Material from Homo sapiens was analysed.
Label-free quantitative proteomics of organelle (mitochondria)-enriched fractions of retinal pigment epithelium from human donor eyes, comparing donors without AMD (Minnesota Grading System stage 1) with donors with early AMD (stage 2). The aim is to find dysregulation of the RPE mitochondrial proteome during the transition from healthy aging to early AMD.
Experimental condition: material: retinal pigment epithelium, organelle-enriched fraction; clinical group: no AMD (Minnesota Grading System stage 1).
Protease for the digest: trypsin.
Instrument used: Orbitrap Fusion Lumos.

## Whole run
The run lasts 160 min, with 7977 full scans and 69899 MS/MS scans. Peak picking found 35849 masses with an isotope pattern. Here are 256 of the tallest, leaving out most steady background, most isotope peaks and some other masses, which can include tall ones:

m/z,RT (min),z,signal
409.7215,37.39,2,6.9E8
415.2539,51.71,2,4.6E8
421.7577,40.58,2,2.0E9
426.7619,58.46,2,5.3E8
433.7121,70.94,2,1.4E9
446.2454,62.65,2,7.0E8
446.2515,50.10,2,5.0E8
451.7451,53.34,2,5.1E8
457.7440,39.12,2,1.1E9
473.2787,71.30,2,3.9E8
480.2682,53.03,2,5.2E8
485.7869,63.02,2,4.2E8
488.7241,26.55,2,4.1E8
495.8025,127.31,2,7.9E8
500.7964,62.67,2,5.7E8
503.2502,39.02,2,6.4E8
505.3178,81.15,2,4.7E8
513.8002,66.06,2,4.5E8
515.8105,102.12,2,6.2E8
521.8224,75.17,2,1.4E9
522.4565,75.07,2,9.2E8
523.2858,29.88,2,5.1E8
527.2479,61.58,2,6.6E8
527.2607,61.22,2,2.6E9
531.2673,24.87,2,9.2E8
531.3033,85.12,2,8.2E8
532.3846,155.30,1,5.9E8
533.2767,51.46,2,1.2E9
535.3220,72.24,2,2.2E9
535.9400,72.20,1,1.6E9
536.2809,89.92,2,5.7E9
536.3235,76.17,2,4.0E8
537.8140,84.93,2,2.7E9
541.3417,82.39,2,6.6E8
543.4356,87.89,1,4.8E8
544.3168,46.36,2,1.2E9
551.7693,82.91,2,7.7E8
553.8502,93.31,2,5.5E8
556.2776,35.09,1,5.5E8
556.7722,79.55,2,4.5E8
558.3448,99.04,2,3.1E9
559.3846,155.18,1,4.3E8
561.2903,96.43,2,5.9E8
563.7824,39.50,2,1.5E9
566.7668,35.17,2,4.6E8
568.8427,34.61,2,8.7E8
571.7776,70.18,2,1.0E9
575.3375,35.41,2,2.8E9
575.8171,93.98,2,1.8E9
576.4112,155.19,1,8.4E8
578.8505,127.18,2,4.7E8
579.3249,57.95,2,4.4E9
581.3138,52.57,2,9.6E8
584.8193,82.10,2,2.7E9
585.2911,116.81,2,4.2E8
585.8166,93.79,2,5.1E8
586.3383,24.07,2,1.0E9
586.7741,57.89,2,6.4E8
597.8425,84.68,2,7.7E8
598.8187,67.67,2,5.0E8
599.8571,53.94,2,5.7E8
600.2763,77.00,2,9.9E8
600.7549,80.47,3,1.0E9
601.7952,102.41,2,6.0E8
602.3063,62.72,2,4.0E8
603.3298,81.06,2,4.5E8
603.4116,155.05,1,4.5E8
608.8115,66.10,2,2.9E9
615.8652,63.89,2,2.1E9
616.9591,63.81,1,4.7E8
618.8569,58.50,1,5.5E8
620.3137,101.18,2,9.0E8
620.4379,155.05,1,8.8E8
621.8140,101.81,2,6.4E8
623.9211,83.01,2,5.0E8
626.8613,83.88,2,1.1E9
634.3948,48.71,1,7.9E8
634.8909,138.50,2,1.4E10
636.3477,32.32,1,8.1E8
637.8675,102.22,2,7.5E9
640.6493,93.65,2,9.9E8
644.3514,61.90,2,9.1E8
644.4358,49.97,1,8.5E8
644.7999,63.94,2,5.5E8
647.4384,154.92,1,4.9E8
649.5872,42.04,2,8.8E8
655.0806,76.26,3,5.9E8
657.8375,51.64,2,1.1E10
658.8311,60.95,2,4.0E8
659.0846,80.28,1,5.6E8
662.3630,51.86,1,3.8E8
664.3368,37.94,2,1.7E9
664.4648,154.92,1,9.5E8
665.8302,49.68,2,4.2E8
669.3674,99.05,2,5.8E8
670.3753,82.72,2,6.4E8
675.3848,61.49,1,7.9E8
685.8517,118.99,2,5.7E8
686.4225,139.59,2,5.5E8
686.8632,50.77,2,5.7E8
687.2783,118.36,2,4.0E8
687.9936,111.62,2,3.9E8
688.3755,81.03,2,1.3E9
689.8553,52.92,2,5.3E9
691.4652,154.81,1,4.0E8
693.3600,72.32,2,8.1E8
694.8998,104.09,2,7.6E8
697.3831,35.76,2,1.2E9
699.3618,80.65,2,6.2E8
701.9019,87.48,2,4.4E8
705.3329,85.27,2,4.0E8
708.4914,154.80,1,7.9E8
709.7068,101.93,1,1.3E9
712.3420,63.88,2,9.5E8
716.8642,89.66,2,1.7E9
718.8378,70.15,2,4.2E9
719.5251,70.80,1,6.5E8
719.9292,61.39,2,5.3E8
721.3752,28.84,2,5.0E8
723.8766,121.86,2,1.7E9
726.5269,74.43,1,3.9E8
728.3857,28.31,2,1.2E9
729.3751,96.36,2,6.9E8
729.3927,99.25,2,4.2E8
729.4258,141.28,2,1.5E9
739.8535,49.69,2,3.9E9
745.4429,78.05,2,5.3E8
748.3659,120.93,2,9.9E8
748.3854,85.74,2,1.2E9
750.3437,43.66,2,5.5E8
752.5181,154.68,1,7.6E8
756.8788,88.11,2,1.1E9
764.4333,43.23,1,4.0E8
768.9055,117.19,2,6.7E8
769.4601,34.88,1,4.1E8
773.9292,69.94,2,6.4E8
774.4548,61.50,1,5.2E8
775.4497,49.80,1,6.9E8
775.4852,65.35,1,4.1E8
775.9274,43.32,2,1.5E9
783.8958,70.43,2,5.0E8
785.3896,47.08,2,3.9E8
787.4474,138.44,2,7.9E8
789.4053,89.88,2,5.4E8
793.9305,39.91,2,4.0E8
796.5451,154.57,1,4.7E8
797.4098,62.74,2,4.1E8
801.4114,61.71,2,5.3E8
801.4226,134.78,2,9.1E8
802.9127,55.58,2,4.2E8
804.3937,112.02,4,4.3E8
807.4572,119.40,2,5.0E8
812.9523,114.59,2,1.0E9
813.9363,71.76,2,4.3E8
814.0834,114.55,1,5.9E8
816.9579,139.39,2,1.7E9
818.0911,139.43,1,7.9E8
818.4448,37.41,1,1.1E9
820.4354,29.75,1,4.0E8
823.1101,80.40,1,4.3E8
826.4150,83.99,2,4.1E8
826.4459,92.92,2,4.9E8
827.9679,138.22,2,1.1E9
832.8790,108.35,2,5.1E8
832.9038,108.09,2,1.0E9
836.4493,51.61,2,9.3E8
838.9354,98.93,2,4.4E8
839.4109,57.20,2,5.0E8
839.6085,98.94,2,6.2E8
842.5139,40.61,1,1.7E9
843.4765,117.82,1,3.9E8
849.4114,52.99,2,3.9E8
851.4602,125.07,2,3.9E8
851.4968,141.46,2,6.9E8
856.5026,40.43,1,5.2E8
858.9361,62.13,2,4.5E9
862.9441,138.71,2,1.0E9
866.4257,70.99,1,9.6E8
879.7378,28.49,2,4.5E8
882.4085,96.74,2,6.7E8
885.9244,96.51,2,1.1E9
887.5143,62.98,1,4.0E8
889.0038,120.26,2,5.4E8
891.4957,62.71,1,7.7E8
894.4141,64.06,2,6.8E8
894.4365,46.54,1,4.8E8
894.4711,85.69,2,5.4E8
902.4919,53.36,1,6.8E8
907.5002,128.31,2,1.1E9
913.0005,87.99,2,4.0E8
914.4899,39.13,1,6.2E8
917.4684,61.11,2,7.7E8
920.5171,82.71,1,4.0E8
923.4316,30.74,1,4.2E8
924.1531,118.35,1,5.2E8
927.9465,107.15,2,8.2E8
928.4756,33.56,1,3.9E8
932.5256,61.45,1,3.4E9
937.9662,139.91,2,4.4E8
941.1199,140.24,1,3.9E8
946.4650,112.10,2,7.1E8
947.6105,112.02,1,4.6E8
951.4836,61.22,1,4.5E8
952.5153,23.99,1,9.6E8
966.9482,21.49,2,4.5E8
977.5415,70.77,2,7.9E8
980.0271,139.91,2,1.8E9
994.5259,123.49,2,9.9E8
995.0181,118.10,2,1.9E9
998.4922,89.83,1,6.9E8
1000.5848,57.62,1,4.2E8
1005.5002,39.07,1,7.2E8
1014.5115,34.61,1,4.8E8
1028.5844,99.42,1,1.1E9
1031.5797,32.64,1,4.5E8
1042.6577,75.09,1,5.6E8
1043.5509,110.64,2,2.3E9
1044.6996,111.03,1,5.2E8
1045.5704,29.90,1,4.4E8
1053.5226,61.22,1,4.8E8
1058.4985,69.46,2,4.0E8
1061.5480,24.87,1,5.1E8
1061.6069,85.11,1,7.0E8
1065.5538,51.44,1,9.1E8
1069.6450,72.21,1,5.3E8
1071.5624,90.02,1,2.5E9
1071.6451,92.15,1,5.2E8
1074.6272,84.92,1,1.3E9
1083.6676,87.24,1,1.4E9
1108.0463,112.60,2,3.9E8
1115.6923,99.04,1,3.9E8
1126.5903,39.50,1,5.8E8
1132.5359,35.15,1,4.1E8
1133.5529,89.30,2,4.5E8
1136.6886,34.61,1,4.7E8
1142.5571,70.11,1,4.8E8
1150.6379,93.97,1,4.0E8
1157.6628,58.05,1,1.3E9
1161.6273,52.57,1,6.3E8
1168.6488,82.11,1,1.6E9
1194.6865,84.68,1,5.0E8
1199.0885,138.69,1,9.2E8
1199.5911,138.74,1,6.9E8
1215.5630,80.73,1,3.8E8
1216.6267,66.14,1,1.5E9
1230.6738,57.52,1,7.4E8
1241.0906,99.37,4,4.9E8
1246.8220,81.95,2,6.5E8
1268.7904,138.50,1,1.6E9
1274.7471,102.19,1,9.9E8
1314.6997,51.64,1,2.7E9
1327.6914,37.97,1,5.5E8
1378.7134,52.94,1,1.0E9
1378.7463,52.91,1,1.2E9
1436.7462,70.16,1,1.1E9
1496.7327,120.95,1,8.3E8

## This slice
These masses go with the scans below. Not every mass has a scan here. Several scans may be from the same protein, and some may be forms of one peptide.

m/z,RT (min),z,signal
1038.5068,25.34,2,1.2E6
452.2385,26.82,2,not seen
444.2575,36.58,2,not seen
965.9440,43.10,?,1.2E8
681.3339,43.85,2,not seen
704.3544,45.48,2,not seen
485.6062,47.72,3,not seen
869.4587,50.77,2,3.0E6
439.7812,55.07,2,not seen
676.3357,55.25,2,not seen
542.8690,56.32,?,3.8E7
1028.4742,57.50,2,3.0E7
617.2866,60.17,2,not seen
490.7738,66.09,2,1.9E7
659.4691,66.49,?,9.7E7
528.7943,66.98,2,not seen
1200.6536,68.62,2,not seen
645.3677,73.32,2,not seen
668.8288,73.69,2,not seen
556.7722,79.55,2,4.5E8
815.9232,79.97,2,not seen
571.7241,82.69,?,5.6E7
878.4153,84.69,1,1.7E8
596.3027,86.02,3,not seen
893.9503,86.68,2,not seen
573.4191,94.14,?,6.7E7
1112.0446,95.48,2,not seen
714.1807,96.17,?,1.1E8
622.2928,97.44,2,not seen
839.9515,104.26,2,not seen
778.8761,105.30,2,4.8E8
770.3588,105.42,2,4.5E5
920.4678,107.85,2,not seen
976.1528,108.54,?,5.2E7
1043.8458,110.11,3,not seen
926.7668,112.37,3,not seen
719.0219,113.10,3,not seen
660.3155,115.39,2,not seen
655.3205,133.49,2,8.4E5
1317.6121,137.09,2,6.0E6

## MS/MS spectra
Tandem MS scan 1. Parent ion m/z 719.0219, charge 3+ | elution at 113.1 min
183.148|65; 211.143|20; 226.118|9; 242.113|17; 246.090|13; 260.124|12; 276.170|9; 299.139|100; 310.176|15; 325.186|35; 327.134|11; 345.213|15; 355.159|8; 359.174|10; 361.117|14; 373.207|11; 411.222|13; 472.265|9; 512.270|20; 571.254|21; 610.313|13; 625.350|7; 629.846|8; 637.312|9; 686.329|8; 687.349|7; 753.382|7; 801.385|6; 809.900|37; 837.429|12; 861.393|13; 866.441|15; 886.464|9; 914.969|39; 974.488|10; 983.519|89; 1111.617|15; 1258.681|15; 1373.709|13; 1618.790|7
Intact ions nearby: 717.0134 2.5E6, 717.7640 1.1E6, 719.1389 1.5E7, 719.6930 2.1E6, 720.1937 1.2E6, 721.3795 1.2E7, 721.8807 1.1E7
Peak assignments:
y2: 310.176
y3: 411.222
y4: 512.270
y5: 625.350
y7: 886.464
y8: 983.519
y9: 1111.617
y10: 1258.681
y10^2: 629.846
y11: 1373.709
y13: 1618.790
y13^2: 809.900
y14^2: 866.441
y15^2: 914.969
y15^3: 610.313
b2: 327.134
y13-NH3^2: 801.385
a2: 299.139
PI-CO internal: 183.148
PI internal: 211.143
NM internal: 246.090
FK internal: 276.170
PIN internal: 325.186
INM internal: 359.174
NMD internal: 361.117
PINMD internal: 571.254
Ranking:
1) YYPINMDFKPNFITTYK | 99%
Likely co-fragmented peptide: KNPMTNYTTVPQEFMDHSISPFMR, charge 4, m/z 718.59; its peaks: y5 637.312, b6 686.329, y7 837.429, y8 974.488

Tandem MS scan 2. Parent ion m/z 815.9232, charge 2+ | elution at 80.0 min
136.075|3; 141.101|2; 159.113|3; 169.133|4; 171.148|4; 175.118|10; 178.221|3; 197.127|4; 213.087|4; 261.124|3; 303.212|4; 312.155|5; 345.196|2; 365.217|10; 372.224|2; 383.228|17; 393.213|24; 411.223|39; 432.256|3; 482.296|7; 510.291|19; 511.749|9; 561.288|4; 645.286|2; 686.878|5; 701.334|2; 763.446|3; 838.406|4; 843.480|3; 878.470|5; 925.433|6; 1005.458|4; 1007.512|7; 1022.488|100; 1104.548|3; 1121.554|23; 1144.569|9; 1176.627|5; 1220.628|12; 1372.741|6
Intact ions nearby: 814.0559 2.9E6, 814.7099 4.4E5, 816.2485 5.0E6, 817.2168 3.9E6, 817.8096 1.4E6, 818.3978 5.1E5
Peak assignments:
y1: 175.118
y2: 303.212
y3: 432.256
y4: 561.288
y6: 838.406
y7: 925.433
y8: 1022.488
y8^2: 511.749
y9: 1121.554
y10: 1220.628
b3: 312.155
b4: 411.223
b5: 510.291
y8-NH3: 1005.458
y9-NH3: 1104.548
b4-H2O: 393.213
a2: 197.127
a4: 383.228
a5: 482.296
imm Y: 136.075
Ranking:
1) [-17.0265]-QLSVVVPSYNEEKR | 99%

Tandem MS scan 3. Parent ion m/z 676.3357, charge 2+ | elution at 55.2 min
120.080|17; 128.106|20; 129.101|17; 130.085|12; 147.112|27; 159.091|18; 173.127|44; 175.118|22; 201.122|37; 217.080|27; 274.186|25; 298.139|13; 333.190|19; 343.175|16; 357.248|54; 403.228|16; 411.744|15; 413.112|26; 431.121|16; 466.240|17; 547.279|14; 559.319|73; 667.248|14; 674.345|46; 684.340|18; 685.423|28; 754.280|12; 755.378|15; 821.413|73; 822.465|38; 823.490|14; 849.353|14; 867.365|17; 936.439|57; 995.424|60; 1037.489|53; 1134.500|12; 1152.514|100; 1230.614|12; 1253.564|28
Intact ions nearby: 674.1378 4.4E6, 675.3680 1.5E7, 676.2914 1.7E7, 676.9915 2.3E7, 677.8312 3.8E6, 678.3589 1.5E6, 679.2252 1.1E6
Peak assignments:
y1: 147.112
y3: 357.248
y6: 685.423
y7^2: 411.744
b4: 431.121
b6: 667.248
b7: 754.280
b8: 867.365
b9: 995.424
y1-H2O: 129.101
y1-NH3: 130.085
y7-NH3^2: 403.228
b4-H2O: 413.112
b8-H2O: 849.353
HSLQ internal: 466.240
Ranking:
1) C[+39.9949]GTEVHSLQPLK | 70%
2) something unlisted | 30%

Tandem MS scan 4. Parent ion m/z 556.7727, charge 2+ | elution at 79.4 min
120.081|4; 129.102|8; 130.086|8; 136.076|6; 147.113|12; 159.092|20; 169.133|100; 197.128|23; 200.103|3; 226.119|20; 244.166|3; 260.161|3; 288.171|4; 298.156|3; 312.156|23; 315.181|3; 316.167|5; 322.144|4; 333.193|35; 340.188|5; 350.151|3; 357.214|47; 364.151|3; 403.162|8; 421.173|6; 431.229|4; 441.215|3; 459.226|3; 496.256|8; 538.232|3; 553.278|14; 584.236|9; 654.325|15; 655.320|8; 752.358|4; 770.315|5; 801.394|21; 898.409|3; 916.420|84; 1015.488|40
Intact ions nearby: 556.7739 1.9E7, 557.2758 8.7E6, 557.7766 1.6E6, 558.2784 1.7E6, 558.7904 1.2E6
Peak assignments:
y1: 147.113
y2: 333.193
y3: 496.256
y4: 553.278
y5: 654.325
y6: 801.394
y7: 916.420
y8: 1015.488
b2: 197.128
b3: 312.156
b4: 459.226
y1-H2O: 129.102
y1-NH3: 130.086
y2-H2O: 315.181
y2-NH3: 316.167
y7-H2O: 898.409
b4-H2O: 441.215
a2: 169.133
a4: 431.229
YW internal: 350.151
DFT internal: 364.151
DFTG internal: 421.173
imm F: 120.081
imm Y: 136.076
imm W: 159.092
Ranking:
1) PVDFTGYWK | 99%

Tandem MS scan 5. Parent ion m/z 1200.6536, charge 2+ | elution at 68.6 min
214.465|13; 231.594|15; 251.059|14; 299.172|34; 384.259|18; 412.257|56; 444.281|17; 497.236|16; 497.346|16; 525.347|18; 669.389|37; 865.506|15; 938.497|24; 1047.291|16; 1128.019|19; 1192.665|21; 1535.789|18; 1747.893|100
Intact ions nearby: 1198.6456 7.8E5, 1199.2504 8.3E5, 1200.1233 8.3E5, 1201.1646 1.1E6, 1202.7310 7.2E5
Peak assignments:
y5: 669.389
y13: 1535.789
y15: 1747.893
y16^2: 938.497
b3: 299.172
b4: 412.257
b5: 525.347
b8: 865.506
y3-NH3: 384.259
a5: 497.346
Ranking:
1) IANLLKPDKEIVQD[-18.0106]GDHMIIR | 15%
2) IANLLKPDKEIVQDGD[-18.0106]HMIIR | 15%
3) something unlisted | 70%
Positional isomers that this scan does not fully resolve.

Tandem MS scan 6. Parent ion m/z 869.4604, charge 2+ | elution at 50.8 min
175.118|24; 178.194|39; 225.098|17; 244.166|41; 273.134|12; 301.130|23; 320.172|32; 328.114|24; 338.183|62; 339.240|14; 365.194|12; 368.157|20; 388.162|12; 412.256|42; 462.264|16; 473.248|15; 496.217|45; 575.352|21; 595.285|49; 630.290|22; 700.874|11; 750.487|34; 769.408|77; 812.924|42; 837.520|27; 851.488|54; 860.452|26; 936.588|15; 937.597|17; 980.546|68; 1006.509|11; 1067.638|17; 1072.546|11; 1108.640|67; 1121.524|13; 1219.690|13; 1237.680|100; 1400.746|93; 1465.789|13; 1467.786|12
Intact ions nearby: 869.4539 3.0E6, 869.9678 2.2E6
Peak assignments:
y1: 175.118
y4: 462.264
y5: 575.352
y8: 980.546
y9: 1108.640
y10: 1237.680
y11: 1400.746
y11^2: 700.874
y12^2: 769.408
y13^2: 812.924
b3: 338.183
b5: 630.290
b3-H2O: 320.172
prec-H2O^2: 860.452
SH internal: 225.098
HY-CO internal: 273.134
HY internal: 301.130
SHY internal: 388.162
Ranking:
1) ISHYEKEYILSSLR | 99%

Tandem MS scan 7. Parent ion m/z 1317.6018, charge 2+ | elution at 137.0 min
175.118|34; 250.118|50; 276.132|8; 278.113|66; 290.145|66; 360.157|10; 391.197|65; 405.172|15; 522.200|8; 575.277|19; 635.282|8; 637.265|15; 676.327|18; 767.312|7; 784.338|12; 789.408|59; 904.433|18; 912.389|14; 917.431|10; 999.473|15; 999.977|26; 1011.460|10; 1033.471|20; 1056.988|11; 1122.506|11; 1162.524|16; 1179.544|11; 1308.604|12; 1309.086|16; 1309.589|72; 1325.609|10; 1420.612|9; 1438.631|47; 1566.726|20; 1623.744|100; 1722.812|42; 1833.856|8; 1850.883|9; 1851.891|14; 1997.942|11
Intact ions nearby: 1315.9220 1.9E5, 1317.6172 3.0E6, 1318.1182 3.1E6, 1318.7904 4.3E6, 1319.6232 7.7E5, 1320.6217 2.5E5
Peak assignments:
y1: 175.118
y2: 290.145
y3: 405.172
y5: 575.277
y6: 676.327
y7: 789.408
y8: 904.433
y9: 1033.471
y10: 1162.524
y11: 1309.589
y12: 1438.631
y13: 1566.726
y14: 1623.744
y15: 1722.812
y16: 1850.883
y17: 1997.942
y17^2: 999.473
y18^2: 1056.988
y19^2: 1122.506
b2: 278.113
b3: 391.197
b5: 637.265
b6: 784.338
b7: 912.389
b8: 1011.460
b11: 1325.609
y12-H2O: 1420.612
y16-NH3: 1833.856
y16-NH3^2: 917.431
b6-NH3: 767.312
b10-NH3: 1179.544
a2: 250.118
prec-H2O^2: 1308.604
prec-NH3^2: 1309.086
FQ internal: 276.132
IMD internal: 360.157
MDFQ internal: 522.200
y17^2 iso1: 999.977
y16 iso1: 1851.891
Ranking:
1) NYIMDFQVGKEFEEDLTGIDDR | 99%

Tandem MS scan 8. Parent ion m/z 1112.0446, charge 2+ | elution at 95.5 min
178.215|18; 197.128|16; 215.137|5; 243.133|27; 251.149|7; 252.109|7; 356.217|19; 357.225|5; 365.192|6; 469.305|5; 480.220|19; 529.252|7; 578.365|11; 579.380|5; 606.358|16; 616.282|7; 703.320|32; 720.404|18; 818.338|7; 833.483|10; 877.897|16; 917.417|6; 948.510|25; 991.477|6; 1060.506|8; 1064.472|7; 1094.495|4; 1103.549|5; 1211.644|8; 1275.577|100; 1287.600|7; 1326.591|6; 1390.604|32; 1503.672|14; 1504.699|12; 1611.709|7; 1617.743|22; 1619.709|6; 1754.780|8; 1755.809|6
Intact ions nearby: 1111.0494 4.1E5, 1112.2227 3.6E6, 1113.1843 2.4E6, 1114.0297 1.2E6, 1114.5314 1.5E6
Peak assignments:
y4: 529.252
y5: 616.282
y6: 703.320
y7: 818.338
y8: 917.417
y9: 1064.472
y11: 1275.577
y12: 1390.604
y13: 1503.672
y14: 1617.743
y15: 1754.780
y15^2: 877.897
b2: 243.133
b3: 356.217
b4: 469.305
b5: 606.358
b6: 720.404
b7: 833.483
b8: 948.510
a2: 215.137
a5: 578.365
prec-NH3^2: 1103.549
LH internal: 251.149
HN internal: 252.109
LHN internal: 365.192
HNID internal: 480.220
Ranking:
1) IELLHNIDPNFVDSSPC[+57.0215]PR | 99%

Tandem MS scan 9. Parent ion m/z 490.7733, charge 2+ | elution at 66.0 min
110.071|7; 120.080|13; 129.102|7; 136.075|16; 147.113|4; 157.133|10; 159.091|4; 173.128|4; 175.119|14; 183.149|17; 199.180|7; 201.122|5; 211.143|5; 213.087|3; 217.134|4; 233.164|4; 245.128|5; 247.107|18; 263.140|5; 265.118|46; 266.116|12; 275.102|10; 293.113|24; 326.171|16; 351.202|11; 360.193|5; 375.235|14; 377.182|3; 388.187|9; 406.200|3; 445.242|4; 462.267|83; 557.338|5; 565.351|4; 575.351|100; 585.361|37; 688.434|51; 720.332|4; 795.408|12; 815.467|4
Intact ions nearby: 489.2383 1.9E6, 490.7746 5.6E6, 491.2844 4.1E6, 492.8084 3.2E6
Compared with scan 6, the neutral mass is about 757.37 Da lighter. The peaks in common include that scan's y1, y4 and y5.
Peak assignments:
y1: 175.119
y3: 375.235
y4: 462.267
y5: 575.351
y6: 688.434
b2: 293.113
b3: 406.200
y4-NH3: 445.242
y5-H2O: 557.338
b2-H2O: 275.102
b3-H2O: 388.187
a2: 265.118
LS-CO internal: 173.128
LS internal: 201.122
imm Y: 136.075
Ranking:
1) EYILSSLR | 99%

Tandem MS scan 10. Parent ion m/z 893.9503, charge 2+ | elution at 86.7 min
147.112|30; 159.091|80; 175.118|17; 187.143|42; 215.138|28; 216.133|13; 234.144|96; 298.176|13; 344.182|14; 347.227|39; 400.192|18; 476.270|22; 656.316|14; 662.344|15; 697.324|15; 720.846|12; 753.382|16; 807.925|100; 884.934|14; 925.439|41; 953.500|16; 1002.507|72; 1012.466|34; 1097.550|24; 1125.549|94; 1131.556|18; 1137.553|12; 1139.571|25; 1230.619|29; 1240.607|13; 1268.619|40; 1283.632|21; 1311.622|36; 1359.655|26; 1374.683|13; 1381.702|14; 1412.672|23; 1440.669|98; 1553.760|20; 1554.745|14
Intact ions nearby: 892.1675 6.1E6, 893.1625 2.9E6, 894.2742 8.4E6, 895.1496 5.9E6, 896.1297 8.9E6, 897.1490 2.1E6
Peak assignments:
y1: 147.112
y2: 234.144
y3: 347.227
y4: 476.270
y5: 662.344
y14^2: 807.925
b4: 400.192
b7: 697.324
b9: 925.439
b10: 1012.466
b11: 1125.549
b12: 1311.622
b12^2: 656.316
b13: 1440.669
b13^2: 720.846
b14: 1553.760
y2-H2O: 216.133
a11: 1097.550
a12: 1283.632
a13: 1412.672
imm W: 159.091
Ranking:
1) GDARPAEIDSLWEISK | 99%

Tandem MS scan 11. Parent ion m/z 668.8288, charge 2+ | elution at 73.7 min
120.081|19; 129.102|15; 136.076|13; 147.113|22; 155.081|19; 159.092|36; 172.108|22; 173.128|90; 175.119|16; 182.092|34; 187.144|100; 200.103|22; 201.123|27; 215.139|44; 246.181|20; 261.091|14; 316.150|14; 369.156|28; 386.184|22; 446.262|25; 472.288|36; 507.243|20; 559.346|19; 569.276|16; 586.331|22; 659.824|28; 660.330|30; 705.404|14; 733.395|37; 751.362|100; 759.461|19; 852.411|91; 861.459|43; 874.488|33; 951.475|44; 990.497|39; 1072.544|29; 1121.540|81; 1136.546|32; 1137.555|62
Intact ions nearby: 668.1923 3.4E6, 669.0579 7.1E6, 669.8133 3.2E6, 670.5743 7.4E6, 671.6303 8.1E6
Peak assignments:
y1: 147.113
y5: 507.243
y7: 751.362
y8: 852.411
y9: 951.475
y10: 1137.555
y10^2: 569.276
b2: 200.103
b3: 386.184
y1-H2O: 129.102
b2-H2O: 182.092
b3-NH3: 369.156
a2: 172.108
prec-H2O^2: 659.824
VT-CO internal: 173.128
VT internal: 201.123
imm F: 120.081
imm W: 159.092
prec-H2O^2 iso1: 660.330
Ranking:
1) QAWVTPFTSGDK | 99%
Likely co-fragmented peptide: TIMEQFNPSLR, charge 2, m/z 668.34; its peaks: y1 175.119, b2 215.139, y4 472.288, y5 586.331, y6 733.395, y7 861.459, y8 990.497, y9 1121.540

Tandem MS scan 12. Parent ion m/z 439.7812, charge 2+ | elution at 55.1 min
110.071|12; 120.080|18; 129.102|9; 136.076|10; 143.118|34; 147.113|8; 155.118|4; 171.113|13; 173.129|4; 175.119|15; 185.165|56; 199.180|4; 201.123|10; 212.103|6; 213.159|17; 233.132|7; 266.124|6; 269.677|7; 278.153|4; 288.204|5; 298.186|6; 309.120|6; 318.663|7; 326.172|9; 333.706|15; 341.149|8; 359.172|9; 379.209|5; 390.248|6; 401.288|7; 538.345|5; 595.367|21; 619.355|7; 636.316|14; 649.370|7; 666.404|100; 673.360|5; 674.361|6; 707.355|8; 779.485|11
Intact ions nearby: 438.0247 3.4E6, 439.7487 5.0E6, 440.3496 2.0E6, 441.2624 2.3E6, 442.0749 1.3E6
Peak assignments:
y1: 175.119
y2: 288.204
y3: 401.288
y4: 538.345
y4^2: 269.677
y5: 595.367
y5^2: 298.186
y6: 666.404
y6^2: 333.706
y7: 779.485
y7^2: 390.248
b2: 213.159
a2: 185.165
AGH internal: 266.124
IAGH internal: 379.209
imm H: 110.071
Ranking:
1) VIAGHLLR | 99%

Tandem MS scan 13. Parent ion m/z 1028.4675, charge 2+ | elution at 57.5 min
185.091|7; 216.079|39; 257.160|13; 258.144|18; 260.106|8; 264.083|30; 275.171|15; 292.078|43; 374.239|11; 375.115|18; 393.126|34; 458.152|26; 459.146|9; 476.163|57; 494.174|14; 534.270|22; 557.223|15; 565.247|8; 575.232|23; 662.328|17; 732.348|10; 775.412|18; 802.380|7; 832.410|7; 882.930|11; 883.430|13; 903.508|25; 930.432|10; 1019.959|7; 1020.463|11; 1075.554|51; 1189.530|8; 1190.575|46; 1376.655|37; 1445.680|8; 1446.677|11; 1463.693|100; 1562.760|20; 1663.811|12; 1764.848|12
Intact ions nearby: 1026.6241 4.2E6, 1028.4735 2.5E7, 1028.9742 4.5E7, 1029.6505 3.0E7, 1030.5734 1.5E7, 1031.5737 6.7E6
Peak assignments:
y2: 275.171
y3: 374.239
y4: 534.270
y5: 662.328
y6: 775.412
y7: 903.508
y9: 1075.554
y10: 1190.575
y11: 1376.655
y12: 1463.693
y12^2: 732.348
y13: 1562.760
y14: 1663.811
y14^2: 832.410
y15: 1764.848
y15^2: 882.930
b2: 292.078
b3: 393.126
b4: 494.174
y2-H2O: 257.160
y2-NH3: 258.144
y12-H2O: 1445.680
y12-NH3: 1446.677
b3-H2O: 375.115
b4-H2O: 476.163
b5-H2O: 575.232
a2: 264.083
prec-NH3^2: 1019.959
C[+57.0215]V internal: 260.106
y15^2 iso1: 883.430
prec-NH3^2 iso1: 1020.463
Ranking:
1) C[+57.0215]MTTVSWDGDKLQC[+57.0215]VQK | 99%

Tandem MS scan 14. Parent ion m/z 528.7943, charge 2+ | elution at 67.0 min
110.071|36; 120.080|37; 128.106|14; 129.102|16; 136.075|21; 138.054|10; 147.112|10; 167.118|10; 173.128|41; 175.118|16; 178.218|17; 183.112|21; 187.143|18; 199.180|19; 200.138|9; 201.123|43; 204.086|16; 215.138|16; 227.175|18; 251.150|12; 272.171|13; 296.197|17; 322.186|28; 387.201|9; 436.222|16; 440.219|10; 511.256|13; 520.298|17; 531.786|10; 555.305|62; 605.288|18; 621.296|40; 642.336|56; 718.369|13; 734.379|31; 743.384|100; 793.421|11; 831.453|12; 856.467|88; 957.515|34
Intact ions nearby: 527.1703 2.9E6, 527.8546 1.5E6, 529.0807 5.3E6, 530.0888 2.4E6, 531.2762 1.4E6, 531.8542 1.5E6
Peak assignments:
y1: 175.118
y2: 272.171
y4: 555.305
y5: 642.336
y6: 743.384
y7: 856.467
y8: 957.515
b2: 201.123
b2-H2O: 183.112
b3-H2O: 296.197
a2: 173.128
TL-CO internal: 187.143
TL internal: 215.138
Ranking:
1) VTLTSPWPR | 99%

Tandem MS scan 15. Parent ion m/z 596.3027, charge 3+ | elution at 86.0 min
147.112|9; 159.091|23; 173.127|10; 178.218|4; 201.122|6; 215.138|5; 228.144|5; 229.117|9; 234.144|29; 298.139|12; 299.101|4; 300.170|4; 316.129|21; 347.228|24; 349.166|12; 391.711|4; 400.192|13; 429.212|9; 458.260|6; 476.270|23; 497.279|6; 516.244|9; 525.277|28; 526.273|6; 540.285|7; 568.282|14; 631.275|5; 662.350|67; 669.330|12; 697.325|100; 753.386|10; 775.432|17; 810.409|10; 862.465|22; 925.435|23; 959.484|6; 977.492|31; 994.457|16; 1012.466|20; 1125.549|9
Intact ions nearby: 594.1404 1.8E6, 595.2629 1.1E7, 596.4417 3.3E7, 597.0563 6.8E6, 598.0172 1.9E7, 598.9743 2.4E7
Same neutral mass as scan 10, at another charge. Shared peaks include that scan's b9, b10, b11, y1, y2, y3, y4 and y5.
Peak assignments:
y1: 147.112
y2: 234.144
y3: 347.228
y4: 476.270
y5: 662.350
y6: 775.432
y7: 862.465
y8: 977.492
b4: 400.192
b6: 568.282
b7: 697.325
b7^2: 349.166
b8: 810.409
b9: 925.435
b10: 1012.466
b11: 1125.549
y4-H2O: 458.260
y8-H2O: 959.484
b10-H2O: 994.457
a6: 540.285
a7: 669.330
SL-CO internal: 173.127
SL internal: 201.122
AR internal: 228.144
ID internal: 229.117
PAE internal: 298.139
LW internal: 300.170
WE internal: 316.129
LWE internal: 429.212
SLWE internal: 516.244
imm W: 159.091
Ranking:
1) GDARPAEIDSLWEISK | 99%

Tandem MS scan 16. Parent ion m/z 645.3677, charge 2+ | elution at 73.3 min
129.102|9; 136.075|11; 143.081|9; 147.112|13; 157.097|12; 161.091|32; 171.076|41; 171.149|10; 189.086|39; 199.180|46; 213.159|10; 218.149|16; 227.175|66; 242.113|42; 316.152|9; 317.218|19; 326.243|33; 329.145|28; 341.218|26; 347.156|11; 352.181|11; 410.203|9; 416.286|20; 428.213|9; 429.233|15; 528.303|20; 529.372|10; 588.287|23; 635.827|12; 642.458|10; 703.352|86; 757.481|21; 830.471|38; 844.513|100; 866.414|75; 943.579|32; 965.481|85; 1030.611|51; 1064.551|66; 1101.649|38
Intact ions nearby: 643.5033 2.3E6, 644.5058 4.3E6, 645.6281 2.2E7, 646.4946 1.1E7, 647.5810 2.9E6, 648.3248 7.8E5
Peak assignments:
y1: 147.112
y2: 218.149
y3: 317.218
y4: 416.286
y5: 529.372
y6: 642.458
y7: 757.481
y8: 844.513
y9: 943.579
y10: 1030.611
y11: 1101.649
b2: 189.086
b4: 347.156
y1-H2O: 129.102
b2-H2O: 171.076
b3-H2O: 242.113
b4-H2O: 329.145
b5-H2O: 428.213
a2: 161.091
II-CO internal: 199.180
IV internal: 213.159
II internal: 227.175
SDI internal: 316.152
IIV internal: 326.243
SDII internal: 429.233
Ranking:
1) TSASVSDIIVVAK | 99%

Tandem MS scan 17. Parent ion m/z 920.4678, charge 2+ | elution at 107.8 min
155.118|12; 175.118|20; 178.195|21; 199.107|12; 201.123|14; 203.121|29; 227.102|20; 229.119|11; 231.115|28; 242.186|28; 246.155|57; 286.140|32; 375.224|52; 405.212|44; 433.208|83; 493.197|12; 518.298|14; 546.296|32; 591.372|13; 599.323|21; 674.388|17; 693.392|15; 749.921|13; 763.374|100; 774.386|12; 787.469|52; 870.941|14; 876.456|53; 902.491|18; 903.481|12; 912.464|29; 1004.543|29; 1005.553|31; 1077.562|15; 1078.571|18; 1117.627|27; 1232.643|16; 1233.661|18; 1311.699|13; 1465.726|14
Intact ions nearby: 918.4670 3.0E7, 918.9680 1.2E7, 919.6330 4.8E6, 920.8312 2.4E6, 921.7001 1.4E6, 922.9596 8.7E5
Peak assignments:
y1: 175.118
y2: 246.155
y7: 763.374
y8: 876.456
y9: 1004.543
y10: 1117.627
y11: 1232.643
y15^2: 870.941
b2: 231.115
b9: 1077.562
a2: 203.121
y9 iso1: 1005.553
b9 iso1: 1078.571
Ranking:
1) VMFTEDLKLPASFDAR | 99%

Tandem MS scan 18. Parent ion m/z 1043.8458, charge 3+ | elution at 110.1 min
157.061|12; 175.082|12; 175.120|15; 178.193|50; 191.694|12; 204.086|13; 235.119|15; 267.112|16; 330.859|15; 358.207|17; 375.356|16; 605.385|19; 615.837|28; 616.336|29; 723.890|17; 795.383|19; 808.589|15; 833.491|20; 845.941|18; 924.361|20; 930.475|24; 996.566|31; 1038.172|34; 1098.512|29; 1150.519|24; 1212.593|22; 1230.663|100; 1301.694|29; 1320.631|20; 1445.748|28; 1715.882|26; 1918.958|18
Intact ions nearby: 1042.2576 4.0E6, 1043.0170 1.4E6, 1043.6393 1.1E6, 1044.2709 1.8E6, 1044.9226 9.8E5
Peak assignments:
y1: 175.120
y5: 605.385
y7: 833.491
y8: 996.566
y10: 1230.663
y10^2: 615.837
y11: 1301.694
y13: 1445.748
y16^2: 845.941
y18: 1918.958
b7: 795.383
prec-NH3^3: 1038.172
PH internal: 235.119
y10^2 iso1: 616.336
Ranking:
1) LLDHGC[+57.0215]VESSILDSSAGSAPHYEVFVALR | 90%

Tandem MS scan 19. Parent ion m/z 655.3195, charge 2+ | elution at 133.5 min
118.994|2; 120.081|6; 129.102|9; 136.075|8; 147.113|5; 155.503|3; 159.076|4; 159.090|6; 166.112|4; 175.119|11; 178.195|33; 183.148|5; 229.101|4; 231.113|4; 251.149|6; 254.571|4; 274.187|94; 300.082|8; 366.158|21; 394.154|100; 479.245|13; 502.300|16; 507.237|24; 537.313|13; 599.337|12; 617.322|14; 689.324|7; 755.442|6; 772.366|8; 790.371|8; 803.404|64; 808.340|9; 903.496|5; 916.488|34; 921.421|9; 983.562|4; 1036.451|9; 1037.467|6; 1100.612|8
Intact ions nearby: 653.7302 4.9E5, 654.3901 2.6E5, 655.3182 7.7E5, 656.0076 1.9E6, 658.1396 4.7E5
Peak assignments:
y1: 175.119
y2: 274.187
y4: 502.300
y5: 617.322
y6: 803.404
y7: 916.488
b3: 394.154
b4: 507.237
b6: 808.340
b7: 921.421
b8: 1036.451
a2: 229.101
a3: 366.158
a4: 479.245
LH internal: 251.149
imm W: 159.090
Ranking:
1) C[+39.9949]LHIWDLDVR | 70%
2) something unlisted | 30%

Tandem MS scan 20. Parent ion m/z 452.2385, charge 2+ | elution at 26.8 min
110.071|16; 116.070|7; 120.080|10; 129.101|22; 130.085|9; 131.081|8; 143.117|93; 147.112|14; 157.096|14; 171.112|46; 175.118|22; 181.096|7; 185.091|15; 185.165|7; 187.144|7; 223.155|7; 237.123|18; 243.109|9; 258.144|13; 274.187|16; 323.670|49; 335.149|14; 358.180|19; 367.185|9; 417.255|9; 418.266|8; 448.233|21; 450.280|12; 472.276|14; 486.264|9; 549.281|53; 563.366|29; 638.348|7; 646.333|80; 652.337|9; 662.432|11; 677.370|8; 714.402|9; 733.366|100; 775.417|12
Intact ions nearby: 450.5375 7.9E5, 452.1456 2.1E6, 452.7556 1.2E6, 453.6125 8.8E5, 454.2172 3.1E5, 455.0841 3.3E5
Peak assignments:
y1: 175.118
y2: 335.149
y3: 448.233
y4: 549.281
y5: 646.333
y5^2: 323.670
y6: 733.366
y6^2: 367.185
b2: 171.112
b3: 258.144
y6-H2O^2: 358.180
a2: 143.117
SP-CO internal: 157.096
SP internal: 185.091
Ranking:
1) AVSPTIC[+57.0215]R | 99%

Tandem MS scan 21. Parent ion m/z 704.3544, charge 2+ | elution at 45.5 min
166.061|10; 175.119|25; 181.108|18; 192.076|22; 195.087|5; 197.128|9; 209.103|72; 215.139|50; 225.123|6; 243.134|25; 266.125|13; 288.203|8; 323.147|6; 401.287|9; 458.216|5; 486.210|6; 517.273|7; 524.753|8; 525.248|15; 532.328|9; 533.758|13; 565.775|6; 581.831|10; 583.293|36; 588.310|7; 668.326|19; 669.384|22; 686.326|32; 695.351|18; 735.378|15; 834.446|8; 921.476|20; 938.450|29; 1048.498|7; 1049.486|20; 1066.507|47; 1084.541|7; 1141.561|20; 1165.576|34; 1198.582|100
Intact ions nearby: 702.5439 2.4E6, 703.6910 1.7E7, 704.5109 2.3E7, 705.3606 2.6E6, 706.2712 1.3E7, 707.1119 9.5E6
Peak assignments:
y1: 175.119
y2: 288.203
y3: 401.287
y4: 532.328
y5: 669.384
y8: 938.450
y9: 1066.507
y9^2: 533.758
y10: 1165.576
y10^2: 583.293
b2: 243.134
y9-H2O: 1048.498
y9-NH3: 1049.486
y9-H2O^2: 524.753
y9-NH3^2: 525.248
b2-H2O: 225.123
a2: 215.139
prec-H2O^2: 695.351
Ranking:
1) EIVQDGD[-18.0106]HMIIR | 45%
2) EIVQD[-18.0106]GDHMIIR | 45%
Positional isomers that this scan does not fully resolve.

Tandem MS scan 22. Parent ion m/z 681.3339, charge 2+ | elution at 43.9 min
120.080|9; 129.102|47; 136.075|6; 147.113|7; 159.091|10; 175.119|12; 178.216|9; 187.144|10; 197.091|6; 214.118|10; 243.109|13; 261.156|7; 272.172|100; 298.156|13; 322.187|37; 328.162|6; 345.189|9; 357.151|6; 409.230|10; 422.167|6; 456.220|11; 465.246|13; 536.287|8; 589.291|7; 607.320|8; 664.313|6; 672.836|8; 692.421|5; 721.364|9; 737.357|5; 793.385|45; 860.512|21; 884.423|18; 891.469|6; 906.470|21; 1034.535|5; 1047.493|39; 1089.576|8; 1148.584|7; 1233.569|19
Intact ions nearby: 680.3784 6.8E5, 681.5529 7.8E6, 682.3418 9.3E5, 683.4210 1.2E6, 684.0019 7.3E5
Peak assignments:
y1: 147.113
y2: 261.156
y4: 465.246
y5: 536.287
y6: 607.320
y7: 721.364
y8: 884.423
y9: 1047.493
y10: 1233.569
y1-H2O: 129.102
b2-NH3: 298.156
imm F: 120.080
imm Y: 136.075
imm W: 159.091
Ranking:
1) KWYYNAAGFNK | 99%

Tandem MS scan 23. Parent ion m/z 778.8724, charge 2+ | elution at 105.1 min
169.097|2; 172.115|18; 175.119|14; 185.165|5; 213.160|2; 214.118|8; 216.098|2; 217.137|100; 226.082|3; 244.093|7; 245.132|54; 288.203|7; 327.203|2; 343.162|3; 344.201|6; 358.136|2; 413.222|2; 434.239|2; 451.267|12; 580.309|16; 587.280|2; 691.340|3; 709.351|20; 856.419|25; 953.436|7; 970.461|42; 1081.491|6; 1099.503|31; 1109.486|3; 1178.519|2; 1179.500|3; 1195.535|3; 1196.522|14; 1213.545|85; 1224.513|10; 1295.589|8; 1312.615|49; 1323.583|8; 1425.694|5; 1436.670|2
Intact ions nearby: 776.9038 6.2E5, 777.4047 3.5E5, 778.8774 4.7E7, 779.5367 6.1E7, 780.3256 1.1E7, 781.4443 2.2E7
Peak assignments:
y1: 175.119
y2: 288.203
y3: 451.267
y4: 580.309
y5: 709.351
y6: 856.419
y7: 970.461
y8: 1099.503
y9: 1213.545
y10: 1312.615
y11: 1425.694
b2: 245.132
b3: 344.201
b5: 587.280
y3-NH3: 434.239
y5-H2O: 691.340
y7-NH3: 953.436
y8-H2O: 1081.491
y9-H2O: 1195.535
y9-NH3: 1196.522
y10-NH3: 1295.589
a2: 217.137
LV-CO internal: 185.165
LV internal: 213.160
VN internal: 214.118
NE-CO internal: 216.098
NE-H2O internal: 226.082
NE internal: 244.093
LVN internal: 327.203
VNE internal: 343.162
NEN internal: 358.136
Ranking:
1) MLVNENFEEYLR | 99%

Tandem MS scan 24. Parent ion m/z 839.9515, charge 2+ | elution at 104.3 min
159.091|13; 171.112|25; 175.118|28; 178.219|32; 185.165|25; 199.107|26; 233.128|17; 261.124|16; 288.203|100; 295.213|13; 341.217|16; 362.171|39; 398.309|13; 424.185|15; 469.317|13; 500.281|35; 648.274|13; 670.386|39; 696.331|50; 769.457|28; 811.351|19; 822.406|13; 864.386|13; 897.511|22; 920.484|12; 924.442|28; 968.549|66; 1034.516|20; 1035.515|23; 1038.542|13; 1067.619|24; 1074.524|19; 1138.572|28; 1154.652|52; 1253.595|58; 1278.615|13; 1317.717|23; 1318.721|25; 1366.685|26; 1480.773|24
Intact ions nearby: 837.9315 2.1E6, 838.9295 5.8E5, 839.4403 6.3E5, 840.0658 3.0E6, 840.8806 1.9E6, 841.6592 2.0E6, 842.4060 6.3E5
Peak assignments:
y1: 175.118
y6: 696.331
y7: 811.351
y8: 924.442
y10: 1138.572
y11: 1253.595
y12: 1366.685
b3-H2O: 295.213
Ranking:
1) KALIDTLLDGYETAR | 99%

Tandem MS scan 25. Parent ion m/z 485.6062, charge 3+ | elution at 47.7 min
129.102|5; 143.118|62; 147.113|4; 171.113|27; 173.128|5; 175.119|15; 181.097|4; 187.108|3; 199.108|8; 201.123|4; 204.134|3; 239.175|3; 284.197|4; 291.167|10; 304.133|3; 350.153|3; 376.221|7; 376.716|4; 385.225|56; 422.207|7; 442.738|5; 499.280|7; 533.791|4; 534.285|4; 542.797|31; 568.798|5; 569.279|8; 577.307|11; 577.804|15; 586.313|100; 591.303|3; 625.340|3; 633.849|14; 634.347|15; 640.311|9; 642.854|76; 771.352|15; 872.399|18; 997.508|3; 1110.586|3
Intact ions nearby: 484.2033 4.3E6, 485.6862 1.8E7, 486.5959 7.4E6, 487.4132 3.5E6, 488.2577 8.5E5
Peak assignments:
y1: 175.119
y6^2: 385.225
y7^2: 442.738
y8^2: 499.280
y9^2: 542.797
y10^2: 586.313
y11^2: 642.854
b2: 171.113
b3: 284.197
y6-H2O^2: 376.221
y9-H2O^2: 533.791
y9-NH3^2: 534.285
y10-H2O^2: 577.307
y10-NH3^2: 577.804
y11-H2O^2: 633.849
y11-NH3^2: 634.347
a2: 143.118
LS-CO internal: 173.128
LS internal: 201.123
Ranking:
1) GLLSSLDHTSIRR | 99%

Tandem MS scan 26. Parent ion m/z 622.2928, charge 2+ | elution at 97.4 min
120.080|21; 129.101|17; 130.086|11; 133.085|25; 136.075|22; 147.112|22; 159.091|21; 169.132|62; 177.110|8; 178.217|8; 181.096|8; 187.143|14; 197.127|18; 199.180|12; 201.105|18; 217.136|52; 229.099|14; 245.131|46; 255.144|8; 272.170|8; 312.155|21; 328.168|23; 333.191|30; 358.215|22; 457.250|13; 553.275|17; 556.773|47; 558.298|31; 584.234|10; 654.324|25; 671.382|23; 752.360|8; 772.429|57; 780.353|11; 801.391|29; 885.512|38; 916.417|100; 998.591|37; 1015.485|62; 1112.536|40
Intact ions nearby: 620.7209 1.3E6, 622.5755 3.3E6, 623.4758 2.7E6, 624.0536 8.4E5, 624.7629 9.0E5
Relative to scan 4, the neutral mass is about 131.04 Da heavier. Shared peaks include that scan's y1, y2, y4, y5, y6, y7 and y8. Shifted by that mass: scan 4's b2 to 328.168 (b3 here).
Peak assignments:
y1: 147.112
y2: 333.191
y4: 553.275
y5: 654.324
y6: 801.391
y7: 916.417
y8: 1015.485
y9: 1112.536
y9^2: 556.773
b2: 229.099
b3: 328.168
y1-H2O: 129.101
y1-NH3: 130.086
a2: 201.105
PV-CO internal: 169.132
PV internal: 197.127
PVD internal: 312.155
imm F: 120.080
imm Y: 136.075
imm W: 159.091
Ranking:
1) MPVDFTGYWK | 99%

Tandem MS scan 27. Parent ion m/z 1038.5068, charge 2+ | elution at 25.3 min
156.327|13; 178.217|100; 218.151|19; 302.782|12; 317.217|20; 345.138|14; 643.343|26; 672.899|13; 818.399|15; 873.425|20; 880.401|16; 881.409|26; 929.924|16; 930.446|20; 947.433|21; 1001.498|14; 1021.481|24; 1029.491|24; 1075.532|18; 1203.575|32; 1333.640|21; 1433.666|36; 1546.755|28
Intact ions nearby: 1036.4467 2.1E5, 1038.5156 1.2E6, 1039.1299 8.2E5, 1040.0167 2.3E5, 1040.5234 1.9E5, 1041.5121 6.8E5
Peak assignments:
y2: 218.151
y3: 317.217
y8: 818.399
y9: 947.433
y10: 1075.532
y12: 1203.575
y14: 1433.666
y15: 1546.755
b7: 643.343
b9: 873.425
b10: 930.446
b11: 1001.498
b18^2: 880.401
b19^2: 929.924
prec-H2O^2: 1029.491
EGSA internal: 345.138
Ranking:
1) GKEGSALTEGAKEEGGEEVAK | 90%

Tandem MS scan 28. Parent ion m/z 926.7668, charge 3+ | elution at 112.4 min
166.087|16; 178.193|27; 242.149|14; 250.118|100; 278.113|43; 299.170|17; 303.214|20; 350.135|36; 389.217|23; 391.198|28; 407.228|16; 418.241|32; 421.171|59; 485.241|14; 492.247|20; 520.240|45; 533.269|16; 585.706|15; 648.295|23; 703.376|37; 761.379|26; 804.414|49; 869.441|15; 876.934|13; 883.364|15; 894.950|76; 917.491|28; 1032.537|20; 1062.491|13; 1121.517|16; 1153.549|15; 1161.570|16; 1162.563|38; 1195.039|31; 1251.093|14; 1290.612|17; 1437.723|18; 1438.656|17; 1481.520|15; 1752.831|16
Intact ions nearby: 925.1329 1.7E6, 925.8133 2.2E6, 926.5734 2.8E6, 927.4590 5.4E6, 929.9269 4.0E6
Peak assignments:
y2: 303.214
y3: 418.241
y4: 533.269
y6: 703.376
y7: 804.414
y8: 917.491
y9: 1032.537
y10: 1161.570
y11: 1290.612
y21^2: 1251.093
b2: 278.113
b3: 391.198
a2: 250.118
Ranking:
1) NYIM[+15.9949]DFQVGKEFEEDLTGIDDRK | 99%

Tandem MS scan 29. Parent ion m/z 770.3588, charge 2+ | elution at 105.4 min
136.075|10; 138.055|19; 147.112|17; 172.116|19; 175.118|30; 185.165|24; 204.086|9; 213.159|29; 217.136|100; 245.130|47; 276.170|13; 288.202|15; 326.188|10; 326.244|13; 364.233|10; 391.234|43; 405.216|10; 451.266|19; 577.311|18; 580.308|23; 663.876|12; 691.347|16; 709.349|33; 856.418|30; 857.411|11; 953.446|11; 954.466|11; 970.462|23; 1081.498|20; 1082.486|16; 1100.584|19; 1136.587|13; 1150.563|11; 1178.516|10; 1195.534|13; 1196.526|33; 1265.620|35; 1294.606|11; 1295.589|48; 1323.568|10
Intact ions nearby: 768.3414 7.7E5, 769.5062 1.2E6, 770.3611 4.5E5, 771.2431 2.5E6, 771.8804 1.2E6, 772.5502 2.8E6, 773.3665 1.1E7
Relative to scan 23, this peptide measures about 17.03 Da lighter. The peaks in common include scan 23's b2, y1, y2, y3, y4, y5, y6 and y7. Shifted by that mass: that scan's y9 to 1196.526, y10 to 1295.589.
Peak assignments:
y1: 175.118
y2: 288.202
y3: 451.266
y4: 580.308
y5: 709.349
y6: 856.418
y7: 970.462
y9: 1196.526
y10: 1295.589
b2: 245.130
y5-H2O: 691.347
y8-H2O: 1081.498
y8-NH3: 1082.486
y9-H2O: 1178.516
b3-H2O: 326.188
a2: 217.136
LV-CO internal: 185.165
LV internal: 213.159
imm Y: 136.075
Ranking:
1) MLVN[-17.0265]ENFEEYLR | 60%
2) MLVNEN[-17.0265]FEEYLR | 10%
3) something unlisted | 30%
Positional isomers that this scan does not fully resolve.

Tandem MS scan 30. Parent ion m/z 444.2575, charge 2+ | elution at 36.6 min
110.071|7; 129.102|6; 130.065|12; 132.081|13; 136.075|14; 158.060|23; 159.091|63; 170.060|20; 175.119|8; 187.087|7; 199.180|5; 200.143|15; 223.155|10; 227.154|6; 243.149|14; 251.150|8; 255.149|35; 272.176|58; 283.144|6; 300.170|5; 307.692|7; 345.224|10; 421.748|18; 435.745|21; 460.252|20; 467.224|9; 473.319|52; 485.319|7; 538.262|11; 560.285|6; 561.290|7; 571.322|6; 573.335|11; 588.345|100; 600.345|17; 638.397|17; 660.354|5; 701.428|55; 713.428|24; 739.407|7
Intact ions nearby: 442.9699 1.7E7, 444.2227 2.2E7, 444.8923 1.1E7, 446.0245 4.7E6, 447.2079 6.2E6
Peak assignments:
y4: 473.319
y5: 588.345
y6: 701.428
b2: 300.170
y1-H2O: 129.102
y5-NH3: 571.322
a2: 272.176
prec-NH3^2: 435.745
imm W: 159.091
Ranking:
1) WLDGIRK | 99%

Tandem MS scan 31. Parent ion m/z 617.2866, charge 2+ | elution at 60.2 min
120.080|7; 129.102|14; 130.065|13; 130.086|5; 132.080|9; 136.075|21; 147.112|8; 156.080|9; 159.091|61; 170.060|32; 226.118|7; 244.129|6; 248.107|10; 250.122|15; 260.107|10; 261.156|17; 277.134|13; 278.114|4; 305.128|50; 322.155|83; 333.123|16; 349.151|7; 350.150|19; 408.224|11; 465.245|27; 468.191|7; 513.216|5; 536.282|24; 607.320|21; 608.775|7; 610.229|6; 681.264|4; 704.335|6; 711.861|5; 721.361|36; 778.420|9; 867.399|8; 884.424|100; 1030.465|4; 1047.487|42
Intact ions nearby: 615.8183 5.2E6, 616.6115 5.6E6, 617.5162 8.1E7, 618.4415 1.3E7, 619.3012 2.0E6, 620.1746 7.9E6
Against scan 22, the neutral mass is about 128.09 Da lighter. Recurring here: scan 22's y1, y2, y4, y5, y6, y7, y8 and y9.
Peak assignments:
y1: 147.112
y2: 261.156
y3: 408.224
y4: 465.245
y5: 536.282
y6: 607.320
y7: 721.361
y8: 884.424
y9: 1047.487
b2: 350.150
b3: 513.216
y1-H2O: 129.102
y1-NH3: 130.086
y2-NH3: 244.129
y7-NH3: 704.335
y8-NH3: 867.399
y9-NH3: 1030.465
b4-NH3: 610.229
b5-NH3: 681.264
a2: 322.155
prec-NH3^2: 608.775
YN internal: 278.114
YNA internal: 349.151
imm F: 120.080
imm Y: 136.075
imm W: 159.091
Ranking:
1) WYYNAAGFNK | 99%

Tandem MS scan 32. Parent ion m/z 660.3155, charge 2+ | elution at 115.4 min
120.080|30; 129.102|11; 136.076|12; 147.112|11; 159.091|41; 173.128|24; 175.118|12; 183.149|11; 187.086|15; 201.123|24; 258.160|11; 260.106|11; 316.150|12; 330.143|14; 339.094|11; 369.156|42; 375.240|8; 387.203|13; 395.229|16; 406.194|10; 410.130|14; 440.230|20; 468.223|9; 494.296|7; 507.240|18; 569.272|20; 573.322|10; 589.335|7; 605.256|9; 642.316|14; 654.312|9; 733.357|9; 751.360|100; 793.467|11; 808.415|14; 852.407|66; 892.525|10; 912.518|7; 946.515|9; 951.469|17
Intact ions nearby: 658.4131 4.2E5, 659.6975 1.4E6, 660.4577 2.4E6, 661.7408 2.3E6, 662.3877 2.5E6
Against scan 11, the neutral mass is about 17.03 Da lighter. Recurring here: scan 11's y1, y5, y7, y8 and y9. Moved by the same mass: scan 11's b3 to 369.156.
Peak assignments:
y1: 147.112
y4: 406.194
y5: 507.240
y6: 654.312
y7: 751.360
y8: 852.407
y9: 951.469
b3: 369.156
b4: 468.223
b5: 569.272
y1-H2O: 129.102
y7-H2O: 733.357
a4: 440.230
VT-CO internal: 173.128
VT internal: 201.123
WVT internal: 387.203
PFTSGD internal: 605.256
imm F: 120.080
imm W: 159.091
Ranking:
1) [-17.0265]-QAWVTPFTSGDK | 99%

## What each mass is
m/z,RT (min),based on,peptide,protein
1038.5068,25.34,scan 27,GKEGSALTEGAKEEGGEEVAK,EPB41L3
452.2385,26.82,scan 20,AVSPTIC[+57.0215]R,NDUFV1
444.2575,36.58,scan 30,WLDGIRK,UQCRB
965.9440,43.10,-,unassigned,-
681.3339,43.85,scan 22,KWYYNAAGFNK,UQCRB
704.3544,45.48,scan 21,EIVQDGD[-18.0106]HMIIR (site uncertain),RBP1
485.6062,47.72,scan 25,GLLSSLDHTSIRR,CYC1
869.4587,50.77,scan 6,ISHYEKEYILSSLR,SLC17A5
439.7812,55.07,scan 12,VIAGHLLR,ACADS
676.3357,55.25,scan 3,C[+39.9949]GTEVHSLQPLK (uncertain),"PEX2, if the peptide is right"
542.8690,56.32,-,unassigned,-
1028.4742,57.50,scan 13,C[+57.0215]MTTVSWDGDKLQC[+57.0215]VQK,RBP1
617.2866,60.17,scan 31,WYYNAAGFNK,UQCRB
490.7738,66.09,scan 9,EYILSSLR,SLC17A5
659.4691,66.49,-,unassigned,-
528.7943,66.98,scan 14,VTLTSPWPR,GHDC
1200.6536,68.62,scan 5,IANLLKPDKEIVQD[-18.0106]GDHMIIR (only a guess),"RBP1, if the peptide is right"
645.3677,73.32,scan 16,TSASVSDIIVVAK,TMEM98
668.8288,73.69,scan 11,QAWVTPFTSGDK,ACADS
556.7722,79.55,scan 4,PVDFTGYWK,RBP1
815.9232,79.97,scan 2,[-17.0265]-QLSVVVPSYNEEKR,ALG5
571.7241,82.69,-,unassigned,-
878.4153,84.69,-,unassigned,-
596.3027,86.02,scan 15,GDARPAEIDSLWEISK,NDUFV1
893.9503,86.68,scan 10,GDARPAEIDSLWEISK,NDUFV1
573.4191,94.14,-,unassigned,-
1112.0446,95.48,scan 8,IELLHNIDPNFVDSSPC[+57.0215]PR,ARSB
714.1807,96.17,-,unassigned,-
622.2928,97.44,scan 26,MPVDFTGYWK,RBP1
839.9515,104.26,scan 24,KALIDTLLDGYETAR,C1orf43
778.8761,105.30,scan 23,MLVNENFEEYLR,RBP1
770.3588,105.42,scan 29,MLVN[-17.0265]ENFEEYLR (uncertain),"RBP1, if the peptide is right"
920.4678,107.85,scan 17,VMFTEDLKLPASFDAR,CTSB
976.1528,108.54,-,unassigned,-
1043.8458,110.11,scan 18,LLDHGC[+57.0215]VESSILDSSAGSAPHYEVFVALR,GHDC
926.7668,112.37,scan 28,NYIM[+15.9949]DFQVGKEFEEDLTGIDDRK,RBP1
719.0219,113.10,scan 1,YYPINMDFKPNFITTYK,SLC4A5
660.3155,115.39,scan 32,[-17.0265]-QAWVTPFTSGDK,ACADS
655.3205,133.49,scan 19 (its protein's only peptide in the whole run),C[+39.9949]LHIWDLDVR (uncertain),"POMGNT1, if the peptide is right (rests on one peptide)"
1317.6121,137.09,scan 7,NYIMDFQVGKEFEEDLTGIDDR,RBP1

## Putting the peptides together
- Scans 4, 7, 13, 21, 23, 26 and 28: 7 peptides of Retinol-binding protein 1 (RBP1, P09455). These scans cover residues 1-22, 42-53 and 60-99 of its 135 residues. Scans 5 and 29 may belong here too.
- Scans 6 and 9: 2 peptides of Sialin (SLC17A5, Q9NRA2). These scans cover residues 258-271 of its 495 residues.
- Scans 10, 15 and 20: 2 peptides of NADH dehydrogenase [ubiquinone] flavoprotein 1, mitochondrial (NDUFV1, P49821). These scans cover residues 249-256 and 402-417 of its 464 residues.
- Scans 11, 12 and 32: 2 peptides of Short-chain specific acyl-CoA dehydrogenase, mitochondrial (ACADS, P16219). These scans cover residues 137-148 and 401-408 of its 412 residues.
- Scans 14 and 18: 2 peptides of GH3 domain-containing protein (GHDC, Q8N2G8). These scans cover residues 154-162 and 418-446 of its 530 residues.
- Scans 22, 30 and 31: 3 peptides of Cytochrome b-c1 complex subunit 7 (UQCRB, P14927). These scans cover residues 13-29 of its 111 residues.